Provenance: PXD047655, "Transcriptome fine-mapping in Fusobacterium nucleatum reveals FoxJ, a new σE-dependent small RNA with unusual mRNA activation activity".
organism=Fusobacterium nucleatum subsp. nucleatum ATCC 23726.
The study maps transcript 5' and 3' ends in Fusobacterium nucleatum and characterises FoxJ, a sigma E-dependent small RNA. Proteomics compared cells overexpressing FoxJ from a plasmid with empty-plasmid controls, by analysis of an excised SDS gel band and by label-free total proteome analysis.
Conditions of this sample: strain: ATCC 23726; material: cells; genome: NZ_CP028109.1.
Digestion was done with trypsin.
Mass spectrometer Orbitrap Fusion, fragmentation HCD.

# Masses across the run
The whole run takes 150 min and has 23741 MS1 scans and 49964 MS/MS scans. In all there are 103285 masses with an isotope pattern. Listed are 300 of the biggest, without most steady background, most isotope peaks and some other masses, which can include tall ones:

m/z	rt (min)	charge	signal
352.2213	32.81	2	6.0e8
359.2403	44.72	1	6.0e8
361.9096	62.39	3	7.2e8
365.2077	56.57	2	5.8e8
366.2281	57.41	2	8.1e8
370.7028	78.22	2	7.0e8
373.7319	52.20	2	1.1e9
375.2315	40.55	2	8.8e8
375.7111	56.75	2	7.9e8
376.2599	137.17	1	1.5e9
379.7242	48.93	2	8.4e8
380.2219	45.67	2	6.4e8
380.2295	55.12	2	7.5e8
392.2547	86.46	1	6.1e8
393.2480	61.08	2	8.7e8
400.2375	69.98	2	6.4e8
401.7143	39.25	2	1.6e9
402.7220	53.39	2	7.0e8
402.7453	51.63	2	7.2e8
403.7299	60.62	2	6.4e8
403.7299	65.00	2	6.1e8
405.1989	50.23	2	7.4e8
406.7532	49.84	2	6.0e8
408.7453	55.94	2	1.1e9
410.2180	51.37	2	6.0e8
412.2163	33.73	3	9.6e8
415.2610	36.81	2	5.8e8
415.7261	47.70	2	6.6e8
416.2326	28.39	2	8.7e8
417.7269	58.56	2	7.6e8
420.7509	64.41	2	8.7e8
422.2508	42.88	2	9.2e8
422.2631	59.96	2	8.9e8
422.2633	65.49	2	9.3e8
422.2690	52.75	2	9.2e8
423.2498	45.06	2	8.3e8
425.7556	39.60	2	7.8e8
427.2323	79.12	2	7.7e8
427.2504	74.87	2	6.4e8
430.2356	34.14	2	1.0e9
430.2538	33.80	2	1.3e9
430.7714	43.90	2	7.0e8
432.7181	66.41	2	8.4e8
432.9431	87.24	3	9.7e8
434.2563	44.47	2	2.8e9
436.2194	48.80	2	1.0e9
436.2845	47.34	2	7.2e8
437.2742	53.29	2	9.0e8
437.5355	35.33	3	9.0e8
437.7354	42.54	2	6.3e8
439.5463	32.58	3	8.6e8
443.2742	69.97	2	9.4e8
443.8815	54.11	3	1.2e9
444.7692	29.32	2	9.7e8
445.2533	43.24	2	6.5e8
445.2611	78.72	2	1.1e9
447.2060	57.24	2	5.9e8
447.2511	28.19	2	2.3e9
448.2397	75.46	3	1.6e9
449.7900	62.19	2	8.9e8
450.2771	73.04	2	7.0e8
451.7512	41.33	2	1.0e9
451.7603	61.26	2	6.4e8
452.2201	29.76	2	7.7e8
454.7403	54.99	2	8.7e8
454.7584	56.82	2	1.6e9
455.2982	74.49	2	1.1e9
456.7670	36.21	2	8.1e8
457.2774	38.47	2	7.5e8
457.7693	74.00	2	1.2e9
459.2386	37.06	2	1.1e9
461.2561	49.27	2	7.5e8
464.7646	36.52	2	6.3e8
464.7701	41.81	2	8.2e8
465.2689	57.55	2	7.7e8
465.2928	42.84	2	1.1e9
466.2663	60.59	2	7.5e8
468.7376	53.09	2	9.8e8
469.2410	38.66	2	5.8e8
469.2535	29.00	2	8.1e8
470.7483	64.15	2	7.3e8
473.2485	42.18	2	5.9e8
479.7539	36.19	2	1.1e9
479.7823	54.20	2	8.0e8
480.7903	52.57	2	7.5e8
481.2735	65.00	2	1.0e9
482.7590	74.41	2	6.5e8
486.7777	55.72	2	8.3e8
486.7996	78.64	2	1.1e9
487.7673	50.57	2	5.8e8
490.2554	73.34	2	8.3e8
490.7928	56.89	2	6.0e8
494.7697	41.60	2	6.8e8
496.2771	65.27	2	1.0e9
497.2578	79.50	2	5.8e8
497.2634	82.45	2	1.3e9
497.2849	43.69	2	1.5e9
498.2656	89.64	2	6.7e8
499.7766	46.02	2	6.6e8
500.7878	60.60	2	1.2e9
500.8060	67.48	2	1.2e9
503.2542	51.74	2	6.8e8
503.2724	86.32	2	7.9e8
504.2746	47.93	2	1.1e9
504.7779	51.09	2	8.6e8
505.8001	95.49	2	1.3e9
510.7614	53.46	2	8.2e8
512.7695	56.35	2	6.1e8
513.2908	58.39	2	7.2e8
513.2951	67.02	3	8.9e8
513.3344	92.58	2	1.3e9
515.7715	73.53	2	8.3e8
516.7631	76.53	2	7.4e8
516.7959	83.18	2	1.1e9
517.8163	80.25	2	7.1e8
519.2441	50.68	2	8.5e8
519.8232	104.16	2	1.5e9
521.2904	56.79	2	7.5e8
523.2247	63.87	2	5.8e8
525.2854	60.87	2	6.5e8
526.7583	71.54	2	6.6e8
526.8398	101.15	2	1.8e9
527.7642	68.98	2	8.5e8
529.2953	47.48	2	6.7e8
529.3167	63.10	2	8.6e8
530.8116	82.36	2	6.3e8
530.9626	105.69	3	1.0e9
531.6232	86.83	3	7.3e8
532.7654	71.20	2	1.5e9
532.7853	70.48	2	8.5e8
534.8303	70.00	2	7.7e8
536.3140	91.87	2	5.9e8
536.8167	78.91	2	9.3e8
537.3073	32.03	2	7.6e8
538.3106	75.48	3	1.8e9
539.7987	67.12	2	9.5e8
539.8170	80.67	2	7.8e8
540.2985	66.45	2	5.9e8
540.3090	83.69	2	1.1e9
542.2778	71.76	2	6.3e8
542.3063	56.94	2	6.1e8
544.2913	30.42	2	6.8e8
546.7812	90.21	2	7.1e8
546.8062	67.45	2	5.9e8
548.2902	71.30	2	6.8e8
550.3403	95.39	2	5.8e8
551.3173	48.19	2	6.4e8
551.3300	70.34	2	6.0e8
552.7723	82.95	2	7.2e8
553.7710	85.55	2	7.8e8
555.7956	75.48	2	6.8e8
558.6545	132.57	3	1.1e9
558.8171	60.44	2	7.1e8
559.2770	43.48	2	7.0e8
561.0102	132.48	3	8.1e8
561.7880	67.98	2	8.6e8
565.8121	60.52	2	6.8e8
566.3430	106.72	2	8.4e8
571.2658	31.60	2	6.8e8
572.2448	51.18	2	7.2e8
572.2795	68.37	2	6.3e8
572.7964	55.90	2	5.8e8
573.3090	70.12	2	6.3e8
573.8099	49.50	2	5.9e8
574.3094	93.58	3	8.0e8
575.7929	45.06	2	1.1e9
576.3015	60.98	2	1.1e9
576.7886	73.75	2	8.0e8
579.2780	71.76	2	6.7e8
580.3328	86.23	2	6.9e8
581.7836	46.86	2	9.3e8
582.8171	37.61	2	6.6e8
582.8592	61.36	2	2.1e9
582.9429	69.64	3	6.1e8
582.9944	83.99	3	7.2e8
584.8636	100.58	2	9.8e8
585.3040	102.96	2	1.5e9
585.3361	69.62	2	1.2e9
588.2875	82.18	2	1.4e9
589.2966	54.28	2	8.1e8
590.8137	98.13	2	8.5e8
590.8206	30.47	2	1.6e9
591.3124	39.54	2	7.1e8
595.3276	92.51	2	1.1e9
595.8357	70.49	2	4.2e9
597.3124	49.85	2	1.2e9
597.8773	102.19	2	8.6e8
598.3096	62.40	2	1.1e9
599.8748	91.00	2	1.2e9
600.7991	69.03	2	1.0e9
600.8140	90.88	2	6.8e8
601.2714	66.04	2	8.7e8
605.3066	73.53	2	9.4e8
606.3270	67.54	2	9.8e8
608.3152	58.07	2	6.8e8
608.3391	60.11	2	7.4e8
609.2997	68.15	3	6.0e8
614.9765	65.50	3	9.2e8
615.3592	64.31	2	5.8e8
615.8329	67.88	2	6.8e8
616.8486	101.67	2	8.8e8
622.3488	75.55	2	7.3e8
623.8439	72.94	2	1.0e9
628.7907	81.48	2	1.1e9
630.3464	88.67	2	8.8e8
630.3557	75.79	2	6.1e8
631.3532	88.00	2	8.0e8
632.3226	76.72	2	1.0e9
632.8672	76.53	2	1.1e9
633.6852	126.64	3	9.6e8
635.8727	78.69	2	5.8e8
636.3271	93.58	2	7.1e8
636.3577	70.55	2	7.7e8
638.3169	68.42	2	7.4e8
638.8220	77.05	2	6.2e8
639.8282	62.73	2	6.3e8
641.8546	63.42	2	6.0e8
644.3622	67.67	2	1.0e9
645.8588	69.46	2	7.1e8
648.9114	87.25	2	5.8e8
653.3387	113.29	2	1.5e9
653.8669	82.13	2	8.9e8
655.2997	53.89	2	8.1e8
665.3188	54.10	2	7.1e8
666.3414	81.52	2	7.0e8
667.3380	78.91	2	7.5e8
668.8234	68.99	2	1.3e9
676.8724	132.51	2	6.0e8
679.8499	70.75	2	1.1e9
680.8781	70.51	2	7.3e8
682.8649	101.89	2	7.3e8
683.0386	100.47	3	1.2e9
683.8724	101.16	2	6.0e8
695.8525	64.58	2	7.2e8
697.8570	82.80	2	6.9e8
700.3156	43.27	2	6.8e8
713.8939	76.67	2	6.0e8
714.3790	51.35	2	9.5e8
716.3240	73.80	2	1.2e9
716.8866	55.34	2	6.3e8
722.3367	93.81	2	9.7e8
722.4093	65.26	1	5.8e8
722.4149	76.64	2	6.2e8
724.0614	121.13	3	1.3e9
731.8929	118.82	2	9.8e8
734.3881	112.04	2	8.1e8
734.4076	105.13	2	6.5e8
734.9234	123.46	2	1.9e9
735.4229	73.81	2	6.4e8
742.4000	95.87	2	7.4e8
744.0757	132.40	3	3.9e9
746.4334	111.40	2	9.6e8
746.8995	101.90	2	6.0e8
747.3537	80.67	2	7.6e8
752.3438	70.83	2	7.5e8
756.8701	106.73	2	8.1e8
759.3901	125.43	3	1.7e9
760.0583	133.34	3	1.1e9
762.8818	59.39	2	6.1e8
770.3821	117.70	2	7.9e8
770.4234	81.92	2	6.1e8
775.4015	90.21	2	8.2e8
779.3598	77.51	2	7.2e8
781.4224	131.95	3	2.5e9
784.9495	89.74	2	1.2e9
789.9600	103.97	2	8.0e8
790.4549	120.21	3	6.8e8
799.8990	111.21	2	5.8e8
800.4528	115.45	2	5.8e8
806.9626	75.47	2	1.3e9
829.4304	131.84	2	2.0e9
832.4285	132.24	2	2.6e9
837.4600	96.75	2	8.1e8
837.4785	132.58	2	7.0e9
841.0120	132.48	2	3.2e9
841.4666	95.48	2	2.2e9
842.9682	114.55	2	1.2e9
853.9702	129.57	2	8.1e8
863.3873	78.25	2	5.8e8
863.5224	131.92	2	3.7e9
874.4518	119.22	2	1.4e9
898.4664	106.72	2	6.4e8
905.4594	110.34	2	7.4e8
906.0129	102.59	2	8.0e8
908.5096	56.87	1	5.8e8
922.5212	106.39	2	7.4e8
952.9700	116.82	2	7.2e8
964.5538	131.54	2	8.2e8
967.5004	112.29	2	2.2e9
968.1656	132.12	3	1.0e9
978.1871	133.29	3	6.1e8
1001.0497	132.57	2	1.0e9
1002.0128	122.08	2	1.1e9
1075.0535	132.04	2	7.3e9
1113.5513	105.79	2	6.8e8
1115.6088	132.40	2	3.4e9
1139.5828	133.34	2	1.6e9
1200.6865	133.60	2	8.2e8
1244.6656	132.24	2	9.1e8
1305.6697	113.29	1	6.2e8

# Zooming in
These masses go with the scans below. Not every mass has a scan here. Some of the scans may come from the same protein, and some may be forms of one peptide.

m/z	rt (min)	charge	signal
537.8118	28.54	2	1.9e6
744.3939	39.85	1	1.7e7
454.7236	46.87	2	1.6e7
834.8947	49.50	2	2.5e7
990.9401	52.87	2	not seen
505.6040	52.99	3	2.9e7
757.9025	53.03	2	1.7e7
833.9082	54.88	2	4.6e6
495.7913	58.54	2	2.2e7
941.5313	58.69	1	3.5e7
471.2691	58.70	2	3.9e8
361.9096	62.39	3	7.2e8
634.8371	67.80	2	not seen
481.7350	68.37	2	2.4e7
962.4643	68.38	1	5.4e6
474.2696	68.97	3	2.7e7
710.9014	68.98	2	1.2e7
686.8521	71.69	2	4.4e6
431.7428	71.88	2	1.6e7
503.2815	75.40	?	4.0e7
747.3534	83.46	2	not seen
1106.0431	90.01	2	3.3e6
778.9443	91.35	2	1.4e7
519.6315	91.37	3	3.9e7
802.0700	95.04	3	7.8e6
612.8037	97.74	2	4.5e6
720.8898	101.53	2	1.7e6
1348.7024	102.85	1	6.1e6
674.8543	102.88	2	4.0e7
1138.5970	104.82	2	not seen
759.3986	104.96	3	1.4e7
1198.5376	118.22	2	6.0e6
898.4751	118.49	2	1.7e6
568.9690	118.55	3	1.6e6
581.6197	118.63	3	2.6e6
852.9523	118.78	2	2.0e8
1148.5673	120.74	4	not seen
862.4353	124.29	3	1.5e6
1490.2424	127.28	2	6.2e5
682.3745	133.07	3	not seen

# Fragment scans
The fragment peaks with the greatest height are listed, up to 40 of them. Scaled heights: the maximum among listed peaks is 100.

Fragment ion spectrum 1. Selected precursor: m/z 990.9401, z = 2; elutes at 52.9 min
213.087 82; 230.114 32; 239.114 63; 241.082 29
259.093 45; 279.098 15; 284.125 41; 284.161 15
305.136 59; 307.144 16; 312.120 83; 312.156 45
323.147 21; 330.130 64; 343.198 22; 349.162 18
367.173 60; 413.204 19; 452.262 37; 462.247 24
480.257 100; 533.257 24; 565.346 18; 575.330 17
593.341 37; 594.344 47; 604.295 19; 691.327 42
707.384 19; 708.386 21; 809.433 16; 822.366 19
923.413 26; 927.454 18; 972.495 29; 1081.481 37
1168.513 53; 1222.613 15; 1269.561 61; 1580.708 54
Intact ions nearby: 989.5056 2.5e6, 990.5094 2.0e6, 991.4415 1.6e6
Ion assignments: 241.082 b2-H2O, 259.093 b2, 284.125 int. APD, 312.120 b3-H2O, 312.156 int. PDV, 330.130 b3, 413.204 int. PDVT, 533.257 y4, 604.295 y5, 691.327 y6, 822.366 y7, 923.413 y8, 1081.481 y10, 1168.513 y11, 1269.561 y12, 1580.708 y15
Suggested sequence: EEAAPDVTSGTTMSAEEQK - 0.99

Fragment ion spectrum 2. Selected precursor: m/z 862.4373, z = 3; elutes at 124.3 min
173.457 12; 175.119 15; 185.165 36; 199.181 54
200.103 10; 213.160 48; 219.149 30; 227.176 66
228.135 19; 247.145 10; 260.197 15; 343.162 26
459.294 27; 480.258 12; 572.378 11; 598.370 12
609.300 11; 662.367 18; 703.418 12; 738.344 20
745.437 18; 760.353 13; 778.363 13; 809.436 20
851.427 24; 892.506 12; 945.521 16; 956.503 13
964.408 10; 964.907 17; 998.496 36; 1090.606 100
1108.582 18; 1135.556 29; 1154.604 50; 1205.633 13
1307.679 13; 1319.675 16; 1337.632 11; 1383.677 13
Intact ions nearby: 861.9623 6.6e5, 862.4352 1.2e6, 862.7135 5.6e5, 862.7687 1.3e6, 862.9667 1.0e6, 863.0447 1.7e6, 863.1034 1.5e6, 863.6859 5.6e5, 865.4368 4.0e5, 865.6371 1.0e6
Ion assignments: 219.149 a2, 247.145 b2, 260.197 y2, 459.294 y4, 572.378 y5, 703.418 y6, 760.353 b7-H2O, 778.363 b7, 945.521 y8, 1108.582 y9, 1307.679 y11
Suggested sequence: FVSDESIVQSSVAQYNQMIAQLK - 0.90

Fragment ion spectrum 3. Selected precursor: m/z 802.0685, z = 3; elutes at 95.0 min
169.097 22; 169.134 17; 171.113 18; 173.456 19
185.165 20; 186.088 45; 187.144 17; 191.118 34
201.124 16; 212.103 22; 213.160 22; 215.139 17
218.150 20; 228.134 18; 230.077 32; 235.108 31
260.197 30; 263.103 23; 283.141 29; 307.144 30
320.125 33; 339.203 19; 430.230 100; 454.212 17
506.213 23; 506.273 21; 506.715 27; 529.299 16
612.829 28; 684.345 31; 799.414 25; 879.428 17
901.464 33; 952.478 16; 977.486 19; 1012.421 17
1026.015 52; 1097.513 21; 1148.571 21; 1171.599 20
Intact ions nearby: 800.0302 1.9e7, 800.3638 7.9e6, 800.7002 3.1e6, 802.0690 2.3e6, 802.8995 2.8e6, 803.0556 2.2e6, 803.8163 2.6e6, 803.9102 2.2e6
Ion assignments: 186.088 b2, 283.141 b3, 307.144 y2, 339.203 int. GPAL, 454.212 y3, 879.428 y16++, 977.486 y18++, 1026.015 y19++, 1097.513 y9
Suggested sequence: ANPAPPVGPALGQHGVNIMEFC(cam)K - 0.90

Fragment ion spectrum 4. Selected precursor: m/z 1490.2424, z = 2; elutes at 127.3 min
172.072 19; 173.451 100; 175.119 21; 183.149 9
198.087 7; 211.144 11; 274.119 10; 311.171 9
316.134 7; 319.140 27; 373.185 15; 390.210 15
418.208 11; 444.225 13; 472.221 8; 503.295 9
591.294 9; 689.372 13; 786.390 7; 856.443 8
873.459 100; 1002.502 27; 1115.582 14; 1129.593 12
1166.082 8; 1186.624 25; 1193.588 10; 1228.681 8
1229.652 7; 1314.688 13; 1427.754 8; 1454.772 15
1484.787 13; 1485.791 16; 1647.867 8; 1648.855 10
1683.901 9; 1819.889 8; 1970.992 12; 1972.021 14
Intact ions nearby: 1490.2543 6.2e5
Ion assignments: no assignments
Suggested sequence: not identified

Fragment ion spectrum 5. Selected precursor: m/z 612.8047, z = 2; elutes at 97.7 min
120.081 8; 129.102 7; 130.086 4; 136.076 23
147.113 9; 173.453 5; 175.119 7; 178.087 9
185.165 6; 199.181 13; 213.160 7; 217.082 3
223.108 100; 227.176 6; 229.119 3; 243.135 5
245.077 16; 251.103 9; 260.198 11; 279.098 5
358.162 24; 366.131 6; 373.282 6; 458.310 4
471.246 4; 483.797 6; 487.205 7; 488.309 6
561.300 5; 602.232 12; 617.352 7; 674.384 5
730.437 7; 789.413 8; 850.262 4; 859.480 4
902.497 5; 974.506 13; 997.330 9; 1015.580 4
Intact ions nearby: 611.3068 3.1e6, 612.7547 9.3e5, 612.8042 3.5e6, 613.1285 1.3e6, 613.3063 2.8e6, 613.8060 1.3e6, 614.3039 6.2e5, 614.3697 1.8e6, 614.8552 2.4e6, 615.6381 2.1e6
Ion assignments: 129.102 y1-H2O, 130.086 y1-NH3, 136.076 imm(Y), 147.113 y1, 199.181 int. IL-CO, 217.082 int. DE-CO, 223.108 a2, 227.176 int. IL, 229.119 int. DI, 243.135 int. EL, 245.077 int. DE, 251.103 b2, 260.198 y2, 279.098 int. YD, 358.162 int. DEL, 366.131 b3, 373.282 y3, 471.246 int. LEDI, 487.205 int. DELE, 488.309 y4, 617.352 y5, 730.437 y6, 859.480 y7, 974.506 y8
Suggested sequence: SYDELEDILK - 0.99

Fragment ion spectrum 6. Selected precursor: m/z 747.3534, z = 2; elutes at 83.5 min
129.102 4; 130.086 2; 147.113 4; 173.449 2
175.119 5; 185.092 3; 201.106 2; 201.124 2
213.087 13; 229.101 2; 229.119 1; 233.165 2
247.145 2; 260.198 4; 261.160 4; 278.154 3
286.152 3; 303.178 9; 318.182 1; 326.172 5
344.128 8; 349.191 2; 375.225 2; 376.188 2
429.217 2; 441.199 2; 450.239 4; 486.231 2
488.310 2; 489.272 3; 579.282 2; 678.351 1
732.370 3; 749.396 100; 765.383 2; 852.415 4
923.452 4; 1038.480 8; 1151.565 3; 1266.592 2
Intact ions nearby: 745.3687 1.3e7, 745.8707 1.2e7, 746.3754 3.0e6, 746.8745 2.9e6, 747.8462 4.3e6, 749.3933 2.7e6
Ion assignments: 129.102 y1-H2O, 130.086 y1-NH3, 147.113 y1, 201.106 a2, 229.101 b2, 278.154 y2, 344.128 b3, 349.191 y3, 450.239 y4, 579.282 y5, 678.351 y6, 765.383 y7, 852.415 y8, 923.452 y9
Suggested sequence: MPDLNASSVETAMK - 0.99

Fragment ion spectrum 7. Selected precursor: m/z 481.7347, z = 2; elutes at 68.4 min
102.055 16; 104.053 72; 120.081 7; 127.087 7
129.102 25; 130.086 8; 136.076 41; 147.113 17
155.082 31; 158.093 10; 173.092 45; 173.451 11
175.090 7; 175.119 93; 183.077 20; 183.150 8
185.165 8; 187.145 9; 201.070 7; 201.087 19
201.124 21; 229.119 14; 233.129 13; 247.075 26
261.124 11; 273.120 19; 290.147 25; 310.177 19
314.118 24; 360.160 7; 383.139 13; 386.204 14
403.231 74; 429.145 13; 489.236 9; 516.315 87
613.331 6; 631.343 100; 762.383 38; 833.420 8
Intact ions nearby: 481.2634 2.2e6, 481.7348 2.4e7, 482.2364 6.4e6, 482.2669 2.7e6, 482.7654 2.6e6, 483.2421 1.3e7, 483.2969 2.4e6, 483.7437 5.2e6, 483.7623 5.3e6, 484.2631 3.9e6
Ion assignments: 102.055 a1, 104.053 imm(M), 158.093 y1-NH3, 173.092 a2, 175.119 y1, 183.077 b2-H2O, 201.087 b2, 201.124 int. DI-CO, 229.119 int. DI, 247.075 int. MD, 273.120 y2-NH3, 290.147 y2, 314.118 b3-H2O, 360.160 int. MDI, 386.204 y3-NH3, 403.231 y3, 429.145 b4-H2O, 516.315 y4, 613.331 y5-H2O, 631.343 y5, 762.383 y6, 833.420 y7
Suggested sequence: EAMDILDR - 0.99

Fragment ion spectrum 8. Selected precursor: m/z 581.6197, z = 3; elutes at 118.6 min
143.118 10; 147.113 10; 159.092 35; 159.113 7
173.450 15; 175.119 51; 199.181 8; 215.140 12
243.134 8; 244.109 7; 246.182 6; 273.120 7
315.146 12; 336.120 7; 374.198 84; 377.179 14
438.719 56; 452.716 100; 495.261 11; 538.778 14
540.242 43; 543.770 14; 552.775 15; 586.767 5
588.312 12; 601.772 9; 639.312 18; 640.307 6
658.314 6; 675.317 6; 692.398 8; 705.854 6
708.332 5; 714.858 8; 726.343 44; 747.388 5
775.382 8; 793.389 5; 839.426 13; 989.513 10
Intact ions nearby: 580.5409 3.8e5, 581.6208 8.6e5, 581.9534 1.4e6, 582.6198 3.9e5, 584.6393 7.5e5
Ion assignments: 159.092 imm(W), 175.119 y1, 273.120 y2-NH3, 315.146 b3, 377.179 y3, 540.242 y4, 601.772 y10++, 639.312 y5, 658.314 y11++, 705.854 y12-H2O++, 708.332 y6-H2O, 714.858 y12++, 726.343 y6, 839.426 y7
Suggested sequence: AGWIIPVEISVYSDR and a calcium ion in place of two protons (+37.947 Da), position not fixed by the fragments - 0.90

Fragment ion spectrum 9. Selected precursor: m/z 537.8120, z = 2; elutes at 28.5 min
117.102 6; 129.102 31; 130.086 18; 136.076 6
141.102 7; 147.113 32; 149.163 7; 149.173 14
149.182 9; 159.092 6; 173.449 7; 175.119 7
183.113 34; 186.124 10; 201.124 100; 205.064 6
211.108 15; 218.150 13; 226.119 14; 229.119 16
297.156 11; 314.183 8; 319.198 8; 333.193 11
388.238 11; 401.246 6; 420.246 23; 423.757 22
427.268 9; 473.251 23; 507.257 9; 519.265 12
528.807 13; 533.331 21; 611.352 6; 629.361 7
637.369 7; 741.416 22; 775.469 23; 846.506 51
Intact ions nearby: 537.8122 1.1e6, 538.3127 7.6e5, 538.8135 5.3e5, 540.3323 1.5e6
Ion assignments: 129.102 y1-H2O, 130.086 y1-NH3, 147.113 y1, 201.124 a2, 211.108 b2-H2O, 218.150 y2, 229.119 b2, 314.183 int. AGK(cam), 319.198 y3, 388.238 y7++, 420.246 y4, 423.757 y8++, 427.268 int. AGK(cam)I, 528.807 precursor-H2O++, 533.331 y5, 637.369 b6-H2O, 775.469 y7, 846.506 y8
Suggested sequence: EVAGK(cam)ITTAK - 0.75

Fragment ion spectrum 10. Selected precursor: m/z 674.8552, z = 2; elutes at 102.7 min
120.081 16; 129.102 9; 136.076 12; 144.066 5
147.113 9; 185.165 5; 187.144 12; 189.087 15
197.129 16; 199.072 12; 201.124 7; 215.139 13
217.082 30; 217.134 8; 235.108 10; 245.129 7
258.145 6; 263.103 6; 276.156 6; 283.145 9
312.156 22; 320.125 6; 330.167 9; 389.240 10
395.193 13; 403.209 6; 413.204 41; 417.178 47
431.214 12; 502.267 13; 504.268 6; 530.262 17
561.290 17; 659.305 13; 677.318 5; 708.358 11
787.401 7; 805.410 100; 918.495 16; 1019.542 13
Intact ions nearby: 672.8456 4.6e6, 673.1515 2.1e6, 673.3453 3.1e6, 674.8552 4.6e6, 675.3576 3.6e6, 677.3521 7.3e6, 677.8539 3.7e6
Ion assignments: 120.081 imm(F), 129.102 y1-H2O, 147.113 y1, 187.144 int. TL-CO, 189.087 a2, 197.129 int. TL-H2O, 199.072 b2-H2O, 215.139 int. TL, 217.082 b2, 217.134 int. PF-CO, 245.129 int. PF, 258.145 y2-H2O, 276.156 y2, 312.156 b3-H2O, 320.125 int. FGD, 330.167 b3, 389.240 y3, 403.209 y7++, 413.204 b4-H2O, 417.178 int. PFGD, 431.214 b4, 504.268 y4, 530.262 int. PFGDI, 561.290 y5, 659.305 int. PFGDIE, 708.358 y6, 787.401 y7-H2O, 805.410 y7, 918.495 y8, 1019.542 y9
Suggested sequence: DTLTLPFGDIEK - 0.99

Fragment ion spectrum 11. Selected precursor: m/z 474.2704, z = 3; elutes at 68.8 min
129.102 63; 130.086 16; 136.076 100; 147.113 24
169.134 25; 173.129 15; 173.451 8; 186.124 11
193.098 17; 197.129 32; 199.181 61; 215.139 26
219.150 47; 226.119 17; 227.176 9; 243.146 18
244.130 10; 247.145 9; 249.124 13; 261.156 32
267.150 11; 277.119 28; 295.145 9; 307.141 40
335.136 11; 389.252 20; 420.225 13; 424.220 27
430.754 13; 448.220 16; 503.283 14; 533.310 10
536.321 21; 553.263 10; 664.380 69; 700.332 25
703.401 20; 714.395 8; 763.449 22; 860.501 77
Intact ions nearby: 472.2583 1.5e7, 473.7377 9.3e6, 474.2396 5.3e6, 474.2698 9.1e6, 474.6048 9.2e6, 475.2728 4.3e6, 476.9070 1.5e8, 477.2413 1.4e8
Ion assignments: 129.102 y1-H2O, 130.086 y1-NH3, 136.076 imm(Y), 147.113 y1, 169.134 int. PV-CO, 186.124 int. GK, 197.129 int. PV, 199.181 a2, 227.176 b2, 243.146 int. GGK, 335.136 int. GGGY, 389.252 y4, 430.754 y9++, 536.321 y5, 664.380 y7, 763.449 y8, 860.501 y9
Suggested sequence: IIGGGYPVGAFGGKK - 0.99

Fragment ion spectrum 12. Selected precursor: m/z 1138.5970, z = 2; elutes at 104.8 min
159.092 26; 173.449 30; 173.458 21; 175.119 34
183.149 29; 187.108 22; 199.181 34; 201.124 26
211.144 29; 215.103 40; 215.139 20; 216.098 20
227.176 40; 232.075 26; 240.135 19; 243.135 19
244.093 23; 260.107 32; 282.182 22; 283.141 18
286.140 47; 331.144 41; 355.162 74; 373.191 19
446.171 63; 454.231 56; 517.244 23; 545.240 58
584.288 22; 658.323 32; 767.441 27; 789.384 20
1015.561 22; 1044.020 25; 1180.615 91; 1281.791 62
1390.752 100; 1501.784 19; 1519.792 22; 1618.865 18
Ion assignments: 187.108 a2, 215.103 b2, 282.182 int. IPA, 283.141 int. PAN, 286.140 b3, 331.144 int. VAC(cam), 373.191 int. C(cam)VI, 446.171 b4, 517.244 a5, 545.240 b5, 584.288 int. PANMGL, 658.323 b6, 767.441 y7, 1180.615 y11, 1390.752 y13, 1501.784 y14-H2O, 1519.792 y14, 1618.865 y15
Suggested sequence: DVAC(cam)VIVEPIPANMGLIEAHK - 0.90

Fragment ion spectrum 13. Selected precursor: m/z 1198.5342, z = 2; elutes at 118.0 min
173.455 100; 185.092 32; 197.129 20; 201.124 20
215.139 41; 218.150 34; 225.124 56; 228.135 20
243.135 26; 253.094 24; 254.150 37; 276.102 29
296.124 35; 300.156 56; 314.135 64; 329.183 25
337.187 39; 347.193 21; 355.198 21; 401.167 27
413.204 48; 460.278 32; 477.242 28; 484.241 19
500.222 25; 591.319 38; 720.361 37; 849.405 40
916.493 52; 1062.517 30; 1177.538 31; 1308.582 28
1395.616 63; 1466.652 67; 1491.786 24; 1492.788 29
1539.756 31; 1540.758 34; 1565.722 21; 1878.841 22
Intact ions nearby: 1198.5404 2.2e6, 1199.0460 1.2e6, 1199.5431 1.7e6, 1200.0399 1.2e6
Ion assignments: 185.092 int. SP, 201.124 y2-NH3, 215.139 a2, 218.150 y2, 225.124 b2-H2O, 243.135 b2, 276.102 int. GMS, 296.124 int. PSE-H2O, 300.156 b3, 314.135 int. PSE, 329.183 y3-H2O, 347.193 y3, 401.167 int. SPSE, 413.204 int. PSEV, 460.278 y4, 484.241 int. PSEVA, 500.222 b5-H2O, 591.319 y5, 720.361 y6, 849.405 y7, 1062.517 y9, 1177.538 y10, 1308.582 y11, 1395.616 y12, 1466.652 y13, 1565.722 y14, 1878.841 y17
Suggested sequence: ELGMSPSEVASMDNVEEMLEAK - 0.99

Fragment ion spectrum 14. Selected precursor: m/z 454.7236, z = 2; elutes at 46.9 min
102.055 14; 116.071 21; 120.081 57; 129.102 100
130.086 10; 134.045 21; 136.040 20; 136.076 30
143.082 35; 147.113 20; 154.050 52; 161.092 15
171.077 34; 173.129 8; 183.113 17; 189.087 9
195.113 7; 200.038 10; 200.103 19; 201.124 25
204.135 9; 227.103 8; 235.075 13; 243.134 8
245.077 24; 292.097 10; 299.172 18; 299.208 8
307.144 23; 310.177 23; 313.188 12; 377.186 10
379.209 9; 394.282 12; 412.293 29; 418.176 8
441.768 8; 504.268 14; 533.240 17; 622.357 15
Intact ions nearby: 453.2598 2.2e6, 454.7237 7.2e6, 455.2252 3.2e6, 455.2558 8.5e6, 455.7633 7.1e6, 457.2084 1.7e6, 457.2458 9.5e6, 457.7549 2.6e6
Ion assignments: 102.055 imm(E), 134.045 y1, 171.077 b2-CH4SO, 235.075 b2, 245.077 y2-H2O, 292.097 b3, 504.268 y4
Suggested sequence: SM(ox)GIKIED - 0.90

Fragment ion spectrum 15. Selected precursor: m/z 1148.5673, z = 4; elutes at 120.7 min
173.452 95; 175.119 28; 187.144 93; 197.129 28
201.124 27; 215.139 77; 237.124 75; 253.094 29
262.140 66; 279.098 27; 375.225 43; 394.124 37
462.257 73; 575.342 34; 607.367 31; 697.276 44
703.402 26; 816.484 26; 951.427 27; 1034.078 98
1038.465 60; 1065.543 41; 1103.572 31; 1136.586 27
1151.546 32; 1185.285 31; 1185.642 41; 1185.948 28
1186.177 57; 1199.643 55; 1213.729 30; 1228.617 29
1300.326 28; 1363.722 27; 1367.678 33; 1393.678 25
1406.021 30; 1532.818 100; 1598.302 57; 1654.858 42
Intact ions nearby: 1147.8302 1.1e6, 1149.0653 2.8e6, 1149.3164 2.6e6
Ion assignments: 187.144 a2, 197.129 b2-H2O, 215.139 b2, 262.140 y2, 375.225 y3, 394.124 int. YDD, 462.257 y4, 575.342 y5, 607.367 y10++, 703.402 y6, 816.484 y7, 1034.078 y18++, 1199.643 y21++, 1213.729 y10
Suggested sequence: LTYDDSTNEFVITDHDNNVTTEPATQEVLDRLQIQLSLDK - 0.90

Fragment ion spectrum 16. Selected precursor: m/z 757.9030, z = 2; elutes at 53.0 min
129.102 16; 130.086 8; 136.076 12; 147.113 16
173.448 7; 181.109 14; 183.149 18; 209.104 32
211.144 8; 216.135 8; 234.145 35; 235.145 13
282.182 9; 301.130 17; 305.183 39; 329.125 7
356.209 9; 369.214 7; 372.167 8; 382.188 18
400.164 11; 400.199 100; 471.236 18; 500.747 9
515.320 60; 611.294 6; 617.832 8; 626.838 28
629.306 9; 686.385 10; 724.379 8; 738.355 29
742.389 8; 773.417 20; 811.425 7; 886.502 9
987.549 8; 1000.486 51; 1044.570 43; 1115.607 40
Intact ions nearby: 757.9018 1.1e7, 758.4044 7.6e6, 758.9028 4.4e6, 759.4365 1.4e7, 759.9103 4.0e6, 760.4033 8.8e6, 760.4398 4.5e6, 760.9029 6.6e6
Ion assignments: 129.102 y1-H2O, 130.086 y1-NH3, 136.076 imm(Y), 147.113 y1, 181.109 int. HA-CO, 183.149 int. PI-CO, 209.104 int. HA, 211.144 int. PI, 216.135 y2-H2O, 234.145 y2, 235.145 a2, 282.182 int. PIA, 301.130 int. YH, 305.183 y3, 369.214 int. PIAS, 372.167 int. YHA, 382.188 b3-H2O, 400.199 b3, 471.236 b4, 500.747 b10++, 515.320 y5, 611.294 b6-H2O, 617.832 y13-H2O++, 626.838 y13++, 629.306 b6, 686.385 y7, 724.379 b7-H2O, 742.389 b7, 773.417 y8, 886.502 y9, 987.549 y10, 1000.486 b10, 1044.570 y11, 1115.607 y12
Suggested sequence: VYHAGTLSGNPIASK - 0.99

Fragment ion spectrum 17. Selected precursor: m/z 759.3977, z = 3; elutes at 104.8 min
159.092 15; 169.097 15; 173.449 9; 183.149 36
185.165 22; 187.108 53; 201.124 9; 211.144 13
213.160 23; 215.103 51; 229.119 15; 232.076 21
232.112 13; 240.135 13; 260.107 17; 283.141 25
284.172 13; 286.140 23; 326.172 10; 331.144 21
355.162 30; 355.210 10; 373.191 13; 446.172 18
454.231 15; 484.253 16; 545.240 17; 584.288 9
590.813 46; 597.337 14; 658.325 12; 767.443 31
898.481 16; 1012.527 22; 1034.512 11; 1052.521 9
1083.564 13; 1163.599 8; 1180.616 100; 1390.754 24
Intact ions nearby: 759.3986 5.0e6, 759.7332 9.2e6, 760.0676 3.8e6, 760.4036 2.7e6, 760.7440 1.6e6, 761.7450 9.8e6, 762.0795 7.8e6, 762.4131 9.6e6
Same neutral mass as scan 12, in a different charge state and at about the same time. The peaks in common include that scan's b2, b3, b4, b5, b6, y7, y11 and y13.
Ion assignments: 169.097 int. PA, 183.149 int. PI-CO, 185.165 int. VI-CO, 187.108 a2, 201.124 int. VE-CO, 211.144 int. PI, 213.160 int. VI, 215.103 b2, 229.119 int. VE, 232.076 int. AC(cam), 232.112 int. C(cam)V-CO, 260.107 int. C(cam)V, 283.141 int. PAN, 284.172 y2, 286.140 b3, 326.172 int. VEP, 331.144 int. VAC(cam), 355.210 y3, 373.191 int. C(cam)VI, 446.172 b4, 484.253 y4, 545.240 b5, 584.288 int. PANMGL, 590.813 y11++, 597.337 y5, 658.325 b6, 767.443 y7, 898.481 y8, 1012.527 y9, 1083.564 y10, 1163.599 y11-NH3, 1180.616 y11, 1390.754 y13
Suggested sequence: DVAC(cam)VIVEPIPANMGLIEAHK - 0.99

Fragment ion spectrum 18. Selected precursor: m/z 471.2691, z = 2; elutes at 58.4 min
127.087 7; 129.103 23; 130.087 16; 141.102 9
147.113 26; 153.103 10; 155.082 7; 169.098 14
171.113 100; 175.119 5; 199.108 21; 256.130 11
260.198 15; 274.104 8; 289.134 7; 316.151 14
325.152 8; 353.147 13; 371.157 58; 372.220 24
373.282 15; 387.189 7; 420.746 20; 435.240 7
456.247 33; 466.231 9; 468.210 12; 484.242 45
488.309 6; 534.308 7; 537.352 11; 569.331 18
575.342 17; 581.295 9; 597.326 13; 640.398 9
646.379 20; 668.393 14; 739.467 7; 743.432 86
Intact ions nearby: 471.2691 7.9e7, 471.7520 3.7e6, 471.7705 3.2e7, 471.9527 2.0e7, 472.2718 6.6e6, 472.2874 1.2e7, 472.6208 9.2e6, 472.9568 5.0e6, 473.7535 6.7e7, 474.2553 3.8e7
Ion assignments: 129.103 y1-H2O, 130.087 y1-NH3, 141.102 int. PA-CO, 147.113 y1, 169.098 int. PA, 171.113 a2, 199.108 b2, 256.130 int. PAS, 260.198 y2, 274.104 int. ASD, 316.151 int. SDL, 371.157 int. PASD, 372.220 y7++, 373.282 y3, 387.189 int. ASDL, 420.746 y8++, 468.210 int. PPASD, 484.242 int. PASDL, 488.309 y4, 575.342 y5, 581.295 int. PPASDL, 597.326 int. PASDLL, 646.379 y6, 743.432 y7
Suggested sequence: TPPASDLLK - 0.99
Apparently also in the isolation window: VIRPAMVIVC(cam)KK, charge 3, m/z 471.95; its peaks: 435.240 y3, 534.308 y4, 537.352 b5, 668.393 b6

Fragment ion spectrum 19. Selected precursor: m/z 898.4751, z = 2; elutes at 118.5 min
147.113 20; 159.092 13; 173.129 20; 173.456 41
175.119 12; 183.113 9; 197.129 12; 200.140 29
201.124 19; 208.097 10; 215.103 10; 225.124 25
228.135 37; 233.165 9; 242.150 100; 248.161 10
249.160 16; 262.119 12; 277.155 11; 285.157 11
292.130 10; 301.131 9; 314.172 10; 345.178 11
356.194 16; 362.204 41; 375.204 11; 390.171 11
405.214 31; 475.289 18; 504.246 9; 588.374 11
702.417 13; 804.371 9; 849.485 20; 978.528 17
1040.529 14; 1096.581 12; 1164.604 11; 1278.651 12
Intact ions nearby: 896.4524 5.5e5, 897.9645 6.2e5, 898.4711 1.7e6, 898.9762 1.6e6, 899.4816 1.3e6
Ion assignments: 147.113 y1, 159.092 imm(W), 200.140 int. LN-CO, 225.124 b2-NH3, 228.135 int. LN, 242.150 b2, 248.161 y2, 249.160 int. YL-CO, 262.119 int. FN, 277.155 int. YL, 292.130 int. QY, 301.131 int. NW, 345.178 y3-NH3, 362.204 y3, 375.204 int. FNL, 405.214 b3, 475.289 y4, 504.246 int. EFNL, 588.374 y5, 702.417 y6, 849.485 y7, 978.528 y8, 1164.604 y9, 1278.651 y10
Suggested sequence: LQYLNWEFNLINTK - 0.99

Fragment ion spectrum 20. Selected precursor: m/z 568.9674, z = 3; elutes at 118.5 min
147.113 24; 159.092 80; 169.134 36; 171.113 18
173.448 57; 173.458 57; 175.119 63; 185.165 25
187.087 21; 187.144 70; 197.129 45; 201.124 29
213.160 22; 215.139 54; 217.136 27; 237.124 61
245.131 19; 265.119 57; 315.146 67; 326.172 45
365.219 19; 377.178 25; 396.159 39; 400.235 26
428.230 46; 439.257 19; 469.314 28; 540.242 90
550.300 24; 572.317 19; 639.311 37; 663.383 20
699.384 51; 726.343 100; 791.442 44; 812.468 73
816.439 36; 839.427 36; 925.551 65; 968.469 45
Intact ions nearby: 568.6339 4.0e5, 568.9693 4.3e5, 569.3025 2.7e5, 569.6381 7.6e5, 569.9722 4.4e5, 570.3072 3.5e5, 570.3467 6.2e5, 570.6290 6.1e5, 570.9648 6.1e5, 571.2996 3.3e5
Against scan 8, this peptide measures about 37.96 Da lighter. Shared peaks include that scan's b3, y1, y3, y4, y5, y6 and y7.
Ion assignments: 159.092 imm(W), 175.119 y1, 315.146 b3, 326.172 int. PVE, 377.178 y3, 400.235 a4, 428.230 b4, 439.257 int. IPVE, 540.242 y4, 639.311 y5, 726.343 y6, 839.427 y7, 968.469 y8
Suggested sequence: AGWIIPVEISVYSDR - 0.90
Apparently also in the isolation window: TYMLYQLGALNAFAK, charge 3, m/z 568.63; its peaks: 147.113 y1, 265.119 b2, 365.219 y3, 396.159 b3, 550.300 y5, 663.383 y6, 791.442 y8

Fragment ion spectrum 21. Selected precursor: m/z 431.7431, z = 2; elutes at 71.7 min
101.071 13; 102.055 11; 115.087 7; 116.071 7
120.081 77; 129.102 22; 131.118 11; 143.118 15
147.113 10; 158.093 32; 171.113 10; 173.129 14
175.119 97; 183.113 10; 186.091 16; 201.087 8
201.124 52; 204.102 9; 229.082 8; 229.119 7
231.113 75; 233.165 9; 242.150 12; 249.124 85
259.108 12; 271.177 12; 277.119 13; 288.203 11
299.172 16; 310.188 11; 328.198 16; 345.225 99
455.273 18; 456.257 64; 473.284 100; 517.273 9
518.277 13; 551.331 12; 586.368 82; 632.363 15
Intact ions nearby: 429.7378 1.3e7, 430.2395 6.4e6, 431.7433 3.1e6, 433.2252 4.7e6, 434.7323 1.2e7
Ion assignments: 101.071 imm(Q), 102.055 a1, 120.081 imm(F), 143.118 int. GL-CO, 158.093 y1-NH3, 171.113 int. GL, 175.119 y1, 242.150 int. LQ, 249.124 a2, 259.108 b2-H2O, 271.177 y2-NH3, 277.119 b2, 288.203 y2, 299.172 int. LQG, 328.198 y3-NH3, 345.225 y3, 455.273 y4-H2O, 456.257 y4-NH3, 473.284 y4, 586.368 y5
Suggested sequence: EFLQGLR - 0.70 / EFIQGLR - 0.25
The I/L forms fit the peaks equally well.

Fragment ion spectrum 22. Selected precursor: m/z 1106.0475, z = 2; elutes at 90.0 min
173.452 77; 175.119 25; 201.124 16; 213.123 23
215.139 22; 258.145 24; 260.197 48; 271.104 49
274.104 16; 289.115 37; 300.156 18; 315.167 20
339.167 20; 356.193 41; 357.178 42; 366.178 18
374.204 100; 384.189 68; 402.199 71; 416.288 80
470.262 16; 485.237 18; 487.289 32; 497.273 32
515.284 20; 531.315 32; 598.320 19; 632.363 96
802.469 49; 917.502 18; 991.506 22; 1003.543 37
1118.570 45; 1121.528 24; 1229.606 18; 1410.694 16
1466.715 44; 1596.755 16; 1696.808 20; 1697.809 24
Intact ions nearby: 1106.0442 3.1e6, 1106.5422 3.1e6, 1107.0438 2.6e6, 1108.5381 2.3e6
Ion assignments: 215.139 int. LT, 258.145 int. SGL, 260.197 y2, 271.104 b4-H2O, 274.104 int. TDG, 289.115 b4, 315.167 int. GSGL, 374.204 a5, 384.189 b5-H2O, 402.199 b5, 416.288 y4, 487.289 a6, 497.273 b6-H2O, 515.284 b6, 531.315 y5, 598.320 b7-H2O, 632.363 y6, 802.469 y8, 1003.543 y10, 1118.570 y11, 1229.606 y12-NH3, 1466.715 y14, 1696.808 y16, 1697.809 y16 M+1
Suggested sequence: SGSGLLTEGYQDSNGITDGVLK - 0.99

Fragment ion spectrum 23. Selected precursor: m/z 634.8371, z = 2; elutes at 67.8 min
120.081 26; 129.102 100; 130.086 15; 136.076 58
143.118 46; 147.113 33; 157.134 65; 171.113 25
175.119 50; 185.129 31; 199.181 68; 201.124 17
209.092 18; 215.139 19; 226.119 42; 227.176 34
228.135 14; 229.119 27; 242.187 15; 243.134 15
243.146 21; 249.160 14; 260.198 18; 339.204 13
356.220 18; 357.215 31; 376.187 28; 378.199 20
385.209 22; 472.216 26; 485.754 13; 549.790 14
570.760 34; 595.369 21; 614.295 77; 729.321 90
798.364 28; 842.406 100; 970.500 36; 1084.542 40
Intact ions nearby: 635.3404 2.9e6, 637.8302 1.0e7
Ion assignments: 120.081 imm(F), 136.076 imm(Y), 157.134 a2, 175.119 y1, 185.129 b2, 201.124 int. LD-CO, 228.135 int. LN, 229.119 int. LD, 242.187 int. KL, 243.146 int. NK, 357.215 int. KLD, 376.187 int. LDF, 485.754 y7++, 614.295 y4, 729.321 y5, 842.406 y6, 970.500 y7, 1084.542 y8
Suggested sequence: ALNKLDFYER - 0.99

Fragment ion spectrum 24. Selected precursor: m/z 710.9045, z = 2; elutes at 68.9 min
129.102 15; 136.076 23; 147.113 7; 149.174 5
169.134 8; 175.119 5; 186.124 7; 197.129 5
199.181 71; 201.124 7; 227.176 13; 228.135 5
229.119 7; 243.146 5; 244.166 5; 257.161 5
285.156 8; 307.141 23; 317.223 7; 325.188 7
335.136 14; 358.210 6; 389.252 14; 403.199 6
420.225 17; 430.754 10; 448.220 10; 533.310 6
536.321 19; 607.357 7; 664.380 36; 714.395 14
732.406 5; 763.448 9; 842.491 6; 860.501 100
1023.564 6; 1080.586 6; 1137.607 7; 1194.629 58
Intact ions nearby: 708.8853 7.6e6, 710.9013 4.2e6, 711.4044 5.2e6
The same neutral mass as scan 11, in a different charge state and at about the same time. The peaks in common include scan 11's b2, y1, y4, y5, y7, y8, y9 and y9++.
Ion assignments: 129.102 y1-H2O, 136.076 imm(Y), 147.113 y1, 169.134 int. PV-CO, 186.124 int. GK, 197.129 int. PV, 199.181 a2, 227.176 b2, 228.135 int. IGG, 243.146 int. GGK, 285.156 int. IGGG, 325.188 int. PVGA, 335.136 int. GGGY, 389.252 y4, 430.754 y9++, 536.321 y5, 607.357 y6, 664.380 y7, 763.448 y8, 860.501 y9, 1023.564 y10, 1080.586 y11, 1137.607 y12, 1194.629 y13
Suggested sequence: IIGGGYPVGAFGGKK - 0.99

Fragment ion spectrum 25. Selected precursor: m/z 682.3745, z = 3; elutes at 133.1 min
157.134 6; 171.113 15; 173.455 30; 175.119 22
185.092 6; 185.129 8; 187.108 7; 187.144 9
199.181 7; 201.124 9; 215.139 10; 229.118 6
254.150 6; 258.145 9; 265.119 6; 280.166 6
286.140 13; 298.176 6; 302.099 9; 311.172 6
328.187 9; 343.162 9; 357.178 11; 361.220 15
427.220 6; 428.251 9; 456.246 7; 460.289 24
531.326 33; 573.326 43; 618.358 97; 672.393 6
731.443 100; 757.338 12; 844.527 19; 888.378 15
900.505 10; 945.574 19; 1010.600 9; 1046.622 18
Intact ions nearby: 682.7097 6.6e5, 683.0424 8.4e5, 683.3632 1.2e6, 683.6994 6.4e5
Ion assignments: 258.145 y2-H2O, 265.119 a2, 328.187 y6-NH3++, 573.326 y5, 672.393 y6, 900.505 y8
Suggested sequence: YEVDLAELIVDIVPSIEK - 0.60
Apparently also in the isolation window: VANGIADDMLTTIISAVSVR, charge 3, m/z 682.70; its peaks: 171.113 b2, 175.119 y1, 361.220 y3, 460.289 y4, 531.326 y5, 618.358 y6, 731.443 y7, 844.527 y8, 945.574 y9, 1046.622 y10

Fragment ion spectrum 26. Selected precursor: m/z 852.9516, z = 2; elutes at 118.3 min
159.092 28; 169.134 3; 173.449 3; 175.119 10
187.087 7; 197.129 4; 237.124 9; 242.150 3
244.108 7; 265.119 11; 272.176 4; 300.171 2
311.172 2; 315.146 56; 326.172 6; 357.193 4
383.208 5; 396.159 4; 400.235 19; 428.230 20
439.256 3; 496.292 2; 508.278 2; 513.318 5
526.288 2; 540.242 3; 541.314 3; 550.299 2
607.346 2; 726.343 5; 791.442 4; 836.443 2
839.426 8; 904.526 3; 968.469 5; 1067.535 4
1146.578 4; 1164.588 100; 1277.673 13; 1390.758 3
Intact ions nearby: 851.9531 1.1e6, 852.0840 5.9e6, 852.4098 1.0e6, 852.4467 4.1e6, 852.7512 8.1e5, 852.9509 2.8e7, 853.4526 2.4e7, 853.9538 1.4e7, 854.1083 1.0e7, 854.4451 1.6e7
The same neutral mass as scan 20, at another charge and at about the same time. Shared peaks include that scan's b3, b4, y1, y4, y6, y7 and y8.
Ion assignments: 159.092 imm(W), 169.134 int. PV-CO, 175.119 y1, 197.129 int. PV, 244.108 int. GW, 272.176 int. WI-CO, 300.171 int. WI, 315.146 b3, 326.172 int. PVE, 357.193 int. GWI, 400.235 a4, 428.230 b4, 439.256 int. IPVE, 513.318 a5, 526.288 int. PVEIS, 540.242 y4, 541.314 b5, 726.343 y6, 839.426 y7, 968.469 y8, 1067.535 y9, 1146.578 y10-H2O, 1164.588 y10, 1277.673 y11, 1390.758 y12
Suggested sequence: AGWIIPVEISVYSDR - 0.99

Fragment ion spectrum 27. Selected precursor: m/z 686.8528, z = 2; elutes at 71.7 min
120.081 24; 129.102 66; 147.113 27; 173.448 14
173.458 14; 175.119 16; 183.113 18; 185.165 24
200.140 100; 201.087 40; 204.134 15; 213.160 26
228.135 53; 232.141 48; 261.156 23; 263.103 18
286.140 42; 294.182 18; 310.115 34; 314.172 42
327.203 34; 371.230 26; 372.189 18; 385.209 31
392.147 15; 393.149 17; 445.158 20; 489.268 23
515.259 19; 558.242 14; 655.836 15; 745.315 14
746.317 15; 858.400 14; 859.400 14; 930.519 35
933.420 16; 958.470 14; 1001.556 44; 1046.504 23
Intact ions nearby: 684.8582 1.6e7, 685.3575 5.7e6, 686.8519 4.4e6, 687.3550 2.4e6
Ion assignments: 129.102 y1-H2O, 147.113 y1, 200.140 a2, 228.135 b2, 261.156 y2, 314.172 int. DVV, 327.203 b3, 372.189 y3-H2O, 445.158 int. DDDV, 489.268 y4, 933.420 y8, 1046.504 y9
Suggested sequence: NLVIDDDVVENK - 0.99

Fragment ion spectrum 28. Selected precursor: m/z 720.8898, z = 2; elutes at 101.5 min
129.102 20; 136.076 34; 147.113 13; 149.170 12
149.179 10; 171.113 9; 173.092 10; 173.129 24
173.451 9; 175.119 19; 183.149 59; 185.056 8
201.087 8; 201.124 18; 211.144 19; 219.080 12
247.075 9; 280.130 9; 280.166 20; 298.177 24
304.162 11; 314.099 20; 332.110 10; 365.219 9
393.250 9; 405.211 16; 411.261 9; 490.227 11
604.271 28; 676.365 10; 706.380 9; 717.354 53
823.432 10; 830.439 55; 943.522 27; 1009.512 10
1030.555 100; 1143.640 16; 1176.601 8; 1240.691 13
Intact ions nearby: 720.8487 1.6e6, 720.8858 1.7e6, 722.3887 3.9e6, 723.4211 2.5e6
Ion assignments: 173.092 a2, 173.129 int. IS-CO, 175.119 y1, 183.149 int. PI-CO, 201.087 b2, 201.124 int. IS, 211.144 int. PI, 280.130 b3-H2O, 280.166 int. PIS-H2O, 298.177 int. PIS, 304.162 y2, 411.261 int. PISL, 490.227 y4, 604.271 y5, 717.354 y6, 830.439 y7, 943.522 y8, 1030.555 y9, 1143.640 y10, 1240.691 y11
Suggested sequence: EAPISLLLNGEER - 0.99

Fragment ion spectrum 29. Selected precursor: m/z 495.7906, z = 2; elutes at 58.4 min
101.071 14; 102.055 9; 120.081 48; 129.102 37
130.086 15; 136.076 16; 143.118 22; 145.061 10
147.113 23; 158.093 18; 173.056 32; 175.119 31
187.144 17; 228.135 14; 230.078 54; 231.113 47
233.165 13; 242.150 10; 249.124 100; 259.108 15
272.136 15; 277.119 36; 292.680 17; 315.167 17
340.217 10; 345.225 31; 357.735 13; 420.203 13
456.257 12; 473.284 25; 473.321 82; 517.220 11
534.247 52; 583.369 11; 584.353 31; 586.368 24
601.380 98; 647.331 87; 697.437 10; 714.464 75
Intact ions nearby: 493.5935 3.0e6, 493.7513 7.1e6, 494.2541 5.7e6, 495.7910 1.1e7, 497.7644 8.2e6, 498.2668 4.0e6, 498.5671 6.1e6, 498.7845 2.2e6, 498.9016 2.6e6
Ion assignments: 101.071 imm(Q), 102.055 a1, 120.081 imm(F), 129.102 y1-H2O, 130.086 y1-NH3, 147.113 y1, 242.150 int. LQ, 249.124 a2, 259.108 b2-H2O, 277.119 b2, 292.680 y5-NH3++, 357.735 y6++, 473.321 y4, 584.353 y5-NH3, 601.380 y5, 697.437 y6-NH3, 714.464 y6
Suggested sequence: EFLQGLRK - 0.99
Apparently also in the isolation window: DGGIINMNR, charge 2, m/z 495.25; its peaks: 173.056 b2, 175.119 y1, 230.078 b3, 420.203 y3, 534.247 y4, 647.331 y5

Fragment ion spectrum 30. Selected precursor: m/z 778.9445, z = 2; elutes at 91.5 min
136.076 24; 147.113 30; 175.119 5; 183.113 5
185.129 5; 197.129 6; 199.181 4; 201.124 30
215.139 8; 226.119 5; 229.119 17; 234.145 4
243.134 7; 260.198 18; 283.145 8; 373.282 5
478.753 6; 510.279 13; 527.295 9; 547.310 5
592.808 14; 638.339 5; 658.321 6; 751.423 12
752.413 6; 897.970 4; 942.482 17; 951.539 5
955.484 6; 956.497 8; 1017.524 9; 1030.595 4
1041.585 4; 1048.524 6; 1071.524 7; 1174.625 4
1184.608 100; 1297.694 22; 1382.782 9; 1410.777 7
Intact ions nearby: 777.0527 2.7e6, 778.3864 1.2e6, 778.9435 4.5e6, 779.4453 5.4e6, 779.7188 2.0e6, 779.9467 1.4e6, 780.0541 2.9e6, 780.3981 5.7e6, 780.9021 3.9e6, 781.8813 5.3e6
Ion assignments: 147.113 y1, 201.124 int. LD-CO, 215.139 a2, 226.119 int. PQ, 229.119 int. LD, 243.134 b2, 260.198 y2, 373.282 y3, 478.753 b8++, 527.295 b4, 592.808 b10++, 658.321 int. PQGFLD, 752.413 b6, 956.497 b8, 1030.595 y9, 1184.608 b10, 1297.694 b11, 1382.782 a12, 1410.777 b12
Suggested sequence: IEQRPQGFLDIIK - 0.99
Apparently also in the isolation window: GSPWDLDRMDGGVTVLQPHTR, charge 3, m/z 779.72; its peaks: 175.119 y1, 510.279 y4, 638.339 y5, 751.423 y6, 951.539 y8

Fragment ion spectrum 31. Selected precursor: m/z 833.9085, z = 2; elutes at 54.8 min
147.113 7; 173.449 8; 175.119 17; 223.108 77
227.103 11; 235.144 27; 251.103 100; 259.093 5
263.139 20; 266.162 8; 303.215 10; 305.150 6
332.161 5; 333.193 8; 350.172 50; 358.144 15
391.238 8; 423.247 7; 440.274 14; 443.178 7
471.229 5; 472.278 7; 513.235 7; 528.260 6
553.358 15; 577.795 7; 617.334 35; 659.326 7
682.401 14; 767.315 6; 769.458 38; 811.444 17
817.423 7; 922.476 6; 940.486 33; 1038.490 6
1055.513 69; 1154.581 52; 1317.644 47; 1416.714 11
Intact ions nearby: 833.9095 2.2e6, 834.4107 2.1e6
Ion assignments: 175.119 y1, 223.108 a2, 235.144 int. YV-CO, 251.103 b2, 259.093 int. EE, 263.139 int. YV, 266.162 int. HK, 303.215 y2, 332.161 b3-H2O, 350.172 b3, 423.247 y3-NH3, 440.274 y3, 513.235 b4, 528.260 y8++, 553.358 y4, 577.795 y9++, 659.326 y10++, 682.401 y5, 811.444 y6, 922.476 y7-H2O, 940.486 y7, 1038.490 y8-NH3, 1055.513 y8, 1154.581 y9, 1317.644 y10, 1416.714 y11
Suggested sequence: SYVYVDEEEIHKR - 0.99

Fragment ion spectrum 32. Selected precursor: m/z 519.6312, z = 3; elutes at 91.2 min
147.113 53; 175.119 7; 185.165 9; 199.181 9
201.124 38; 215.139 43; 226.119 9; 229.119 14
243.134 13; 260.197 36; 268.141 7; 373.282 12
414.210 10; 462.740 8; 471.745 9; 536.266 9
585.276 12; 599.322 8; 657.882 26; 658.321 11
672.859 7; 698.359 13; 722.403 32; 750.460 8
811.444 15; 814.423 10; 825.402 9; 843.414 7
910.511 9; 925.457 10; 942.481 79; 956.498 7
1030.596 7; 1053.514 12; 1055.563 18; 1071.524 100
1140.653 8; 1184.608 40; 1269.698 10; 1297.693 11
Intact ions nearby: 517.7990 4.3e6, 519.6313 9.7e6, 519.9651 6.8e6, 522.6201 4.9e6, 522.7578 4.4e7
The same neutral mass as scan 30, in a different charge state and at about the same time. The peaks in common include that scan's b2, b8, b10, b11, y1, y2, y3 and y9.
Ion assignments: 147.113 y1, 215.139 a2, 243.134 b2, 260.197 y2, 373.282 y3, 414.210 int. EQR, 657.882 y11++, 658.321 int. PQGFLD, 722.403 y12++, 956.498 b8, 1030.596 y9, 1184.608 b10, 1269.698 a11, 1297.693 b11
Suggested sequence: IEQRPQGFLDIIK - 0.90 / IEQRPQGFDLIIK - 0.05
The peaks leave doubt about the order of one residue pair.

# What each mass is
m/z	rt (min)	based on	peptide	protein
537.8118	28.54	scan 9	EVAGK(cam)ITTAK (uncertain)	rplK, if the peptide is right
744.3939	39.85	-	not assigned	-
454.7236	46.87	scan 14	SM(ox)GIKIED	rplK
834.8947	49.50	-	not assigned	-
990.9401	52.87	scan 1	EEAAPDVTSGTTMSAEEQK	Uncharacterized protein (D5RFV9)
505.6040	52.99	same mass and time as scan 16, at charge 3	VYHAGTLSGNPIASK	hemL
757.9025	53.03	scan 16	VYHAGTLSGNPIASK	hemL
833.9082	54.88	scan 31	SYVYVDEEEIHKR	C4-dicarboxylate anaerobic carrier (D5RCY4)
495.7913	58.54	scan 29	EFLQGLRK	a variant or close relative of hemL
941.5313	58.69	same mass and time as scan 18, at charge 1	TPPASDLLK	rplK
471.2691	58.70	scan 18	TPPASDLLK	rplK
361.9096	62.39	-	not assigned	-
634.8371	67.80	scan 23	ALNKLDFYER	Uncharacterized protein (D5RFV9)
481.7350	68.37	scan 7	EAMDILDR	Uncharacterized protein (D5RFV9)
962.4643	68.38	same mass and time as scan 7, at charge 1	EAMDILDR	Uncharacterized protein (D5RFV9)
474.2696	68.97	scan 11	IIGGGYPVGAFGGKK	hemL
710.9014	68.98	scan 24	IIGGGYPVGAFGGKK	hemL
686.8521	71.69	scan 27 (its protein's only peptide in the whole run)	NLVIDDDVVENK	rodA (rests on one peptide)
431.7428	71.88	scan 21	EFLQGLR (I or L uncertain)	a variant or close relative of hemL
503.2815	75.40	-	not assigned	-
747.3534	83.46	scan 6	MPDLNASSVETAMK	rplK
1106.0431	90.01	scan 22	SGSGLLTEGYQDSNGITDGVLK	hemL
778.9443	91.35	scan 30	IEQRPQGFLDIIK	C4-dicarboxylate anaerobic carrier (D5RCY4)
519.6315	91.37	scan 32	IEQRPQGFLDIIK	C4-dicarboxylate anaerobic carrier (D5RCY4)
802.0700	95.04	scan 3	ANPAPPVGPALGQHGVNIMEFC(cam)K	rplK
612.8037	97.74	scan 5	SYDELEDILK	Putative dGTPase (D5RAB4)
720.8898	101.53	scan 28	EAPISLLLNGEER	Putative dGTPase (D5RAB4)
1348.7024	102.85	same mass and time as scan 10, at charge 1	DTLTLPFGDIEK	hemL
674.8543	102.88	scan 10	DTLTLPFGDIEK	hemL
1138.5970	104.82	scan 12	DVAC(cam)VIVEPIPANMGLIEAHK	a variant or close relative of hemL
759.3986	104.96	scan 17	DVAC(cam)VIVEPIPANMGLIEAHK	a variant or close relative of hemL
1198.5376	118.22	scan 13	ELGMSPSEVASMDNVEEMLEAK	Uncharacterized protein (D5RFV9)
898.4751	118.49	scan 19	LQYLNWEFNLINTK	Peptidase, M48 family (D5RFE0)
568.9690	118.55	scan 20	AGWIIPVEISVYSDR	rplK
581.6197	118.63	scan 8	AGWIIPVEISVYSDR plus a calcium ion in place of two protons (+37.947 Da), site not determined	rplK
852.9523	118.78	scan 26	AGWIIPVEISVYSDR	rplK
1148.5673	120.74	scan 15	LTYDDSTNEFVITDHDNNVTTEPATQEVLDRLQIQLSLDK	C4-dicarboxylate anaerobic carrier (D5RCY4)
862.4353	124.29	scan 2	FVSDESIVQSSVAQYNQMIAQLK	Peptidase, M48 family (D5RFE0)
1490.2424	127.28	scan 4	not assigned	-
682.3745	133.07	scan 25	YEVDLAELIVDIVPSIEK (uncertain)	hemL, if the peptide is right

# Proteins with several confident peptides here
- Scans 1, 7, 13 and 23: 4 peptides of Uncharacterized protein (HMPREF0397_2094, D5RFV9). These scans cover residues 21-47, 68-89 and 110-119 of its 179 residues.
- Scans 2 and 19: 2 peptides of Peptidase, M48 family (HMPREF0397_1925, D5RFE0). These scans cover residues 33-55 and 94-107 of its 267 residues.
- Scans 3, 6, 8, 14, 18, 20 and 26: 5 peptides of Large ribosomal subunit protein uL11 (rplK, Q8RHI2). These scans cover residues 18-40, 50-64, 72-80, 113-126 and 134-141 of its 141 residues. Scan 9 may belong here too.
- Scans 5 and 28: 2 peptides of Putative dGTPase (HMPREF0397_0149, D5RAB4). These scans cover residues 381-390 and 428-440 of its 485 residues.
- Scans 10, 11, 12, 16, 17, 21, 22, 24 and 29: 7 peptides of Glutamate-1-semialdehyde 2,1-aminomutase (hemL, Q8RFY7) or of its close relatives. Scan 25 may belong here too.
- Scans 15, 30, 31 and 32: 3 peptides of C4-dicarboxylate anaerobic carrier (HMPREF0397_1069, D5RCY4). These scans cover residues 40-79, 98-110 and 271-283 of its 505 residues.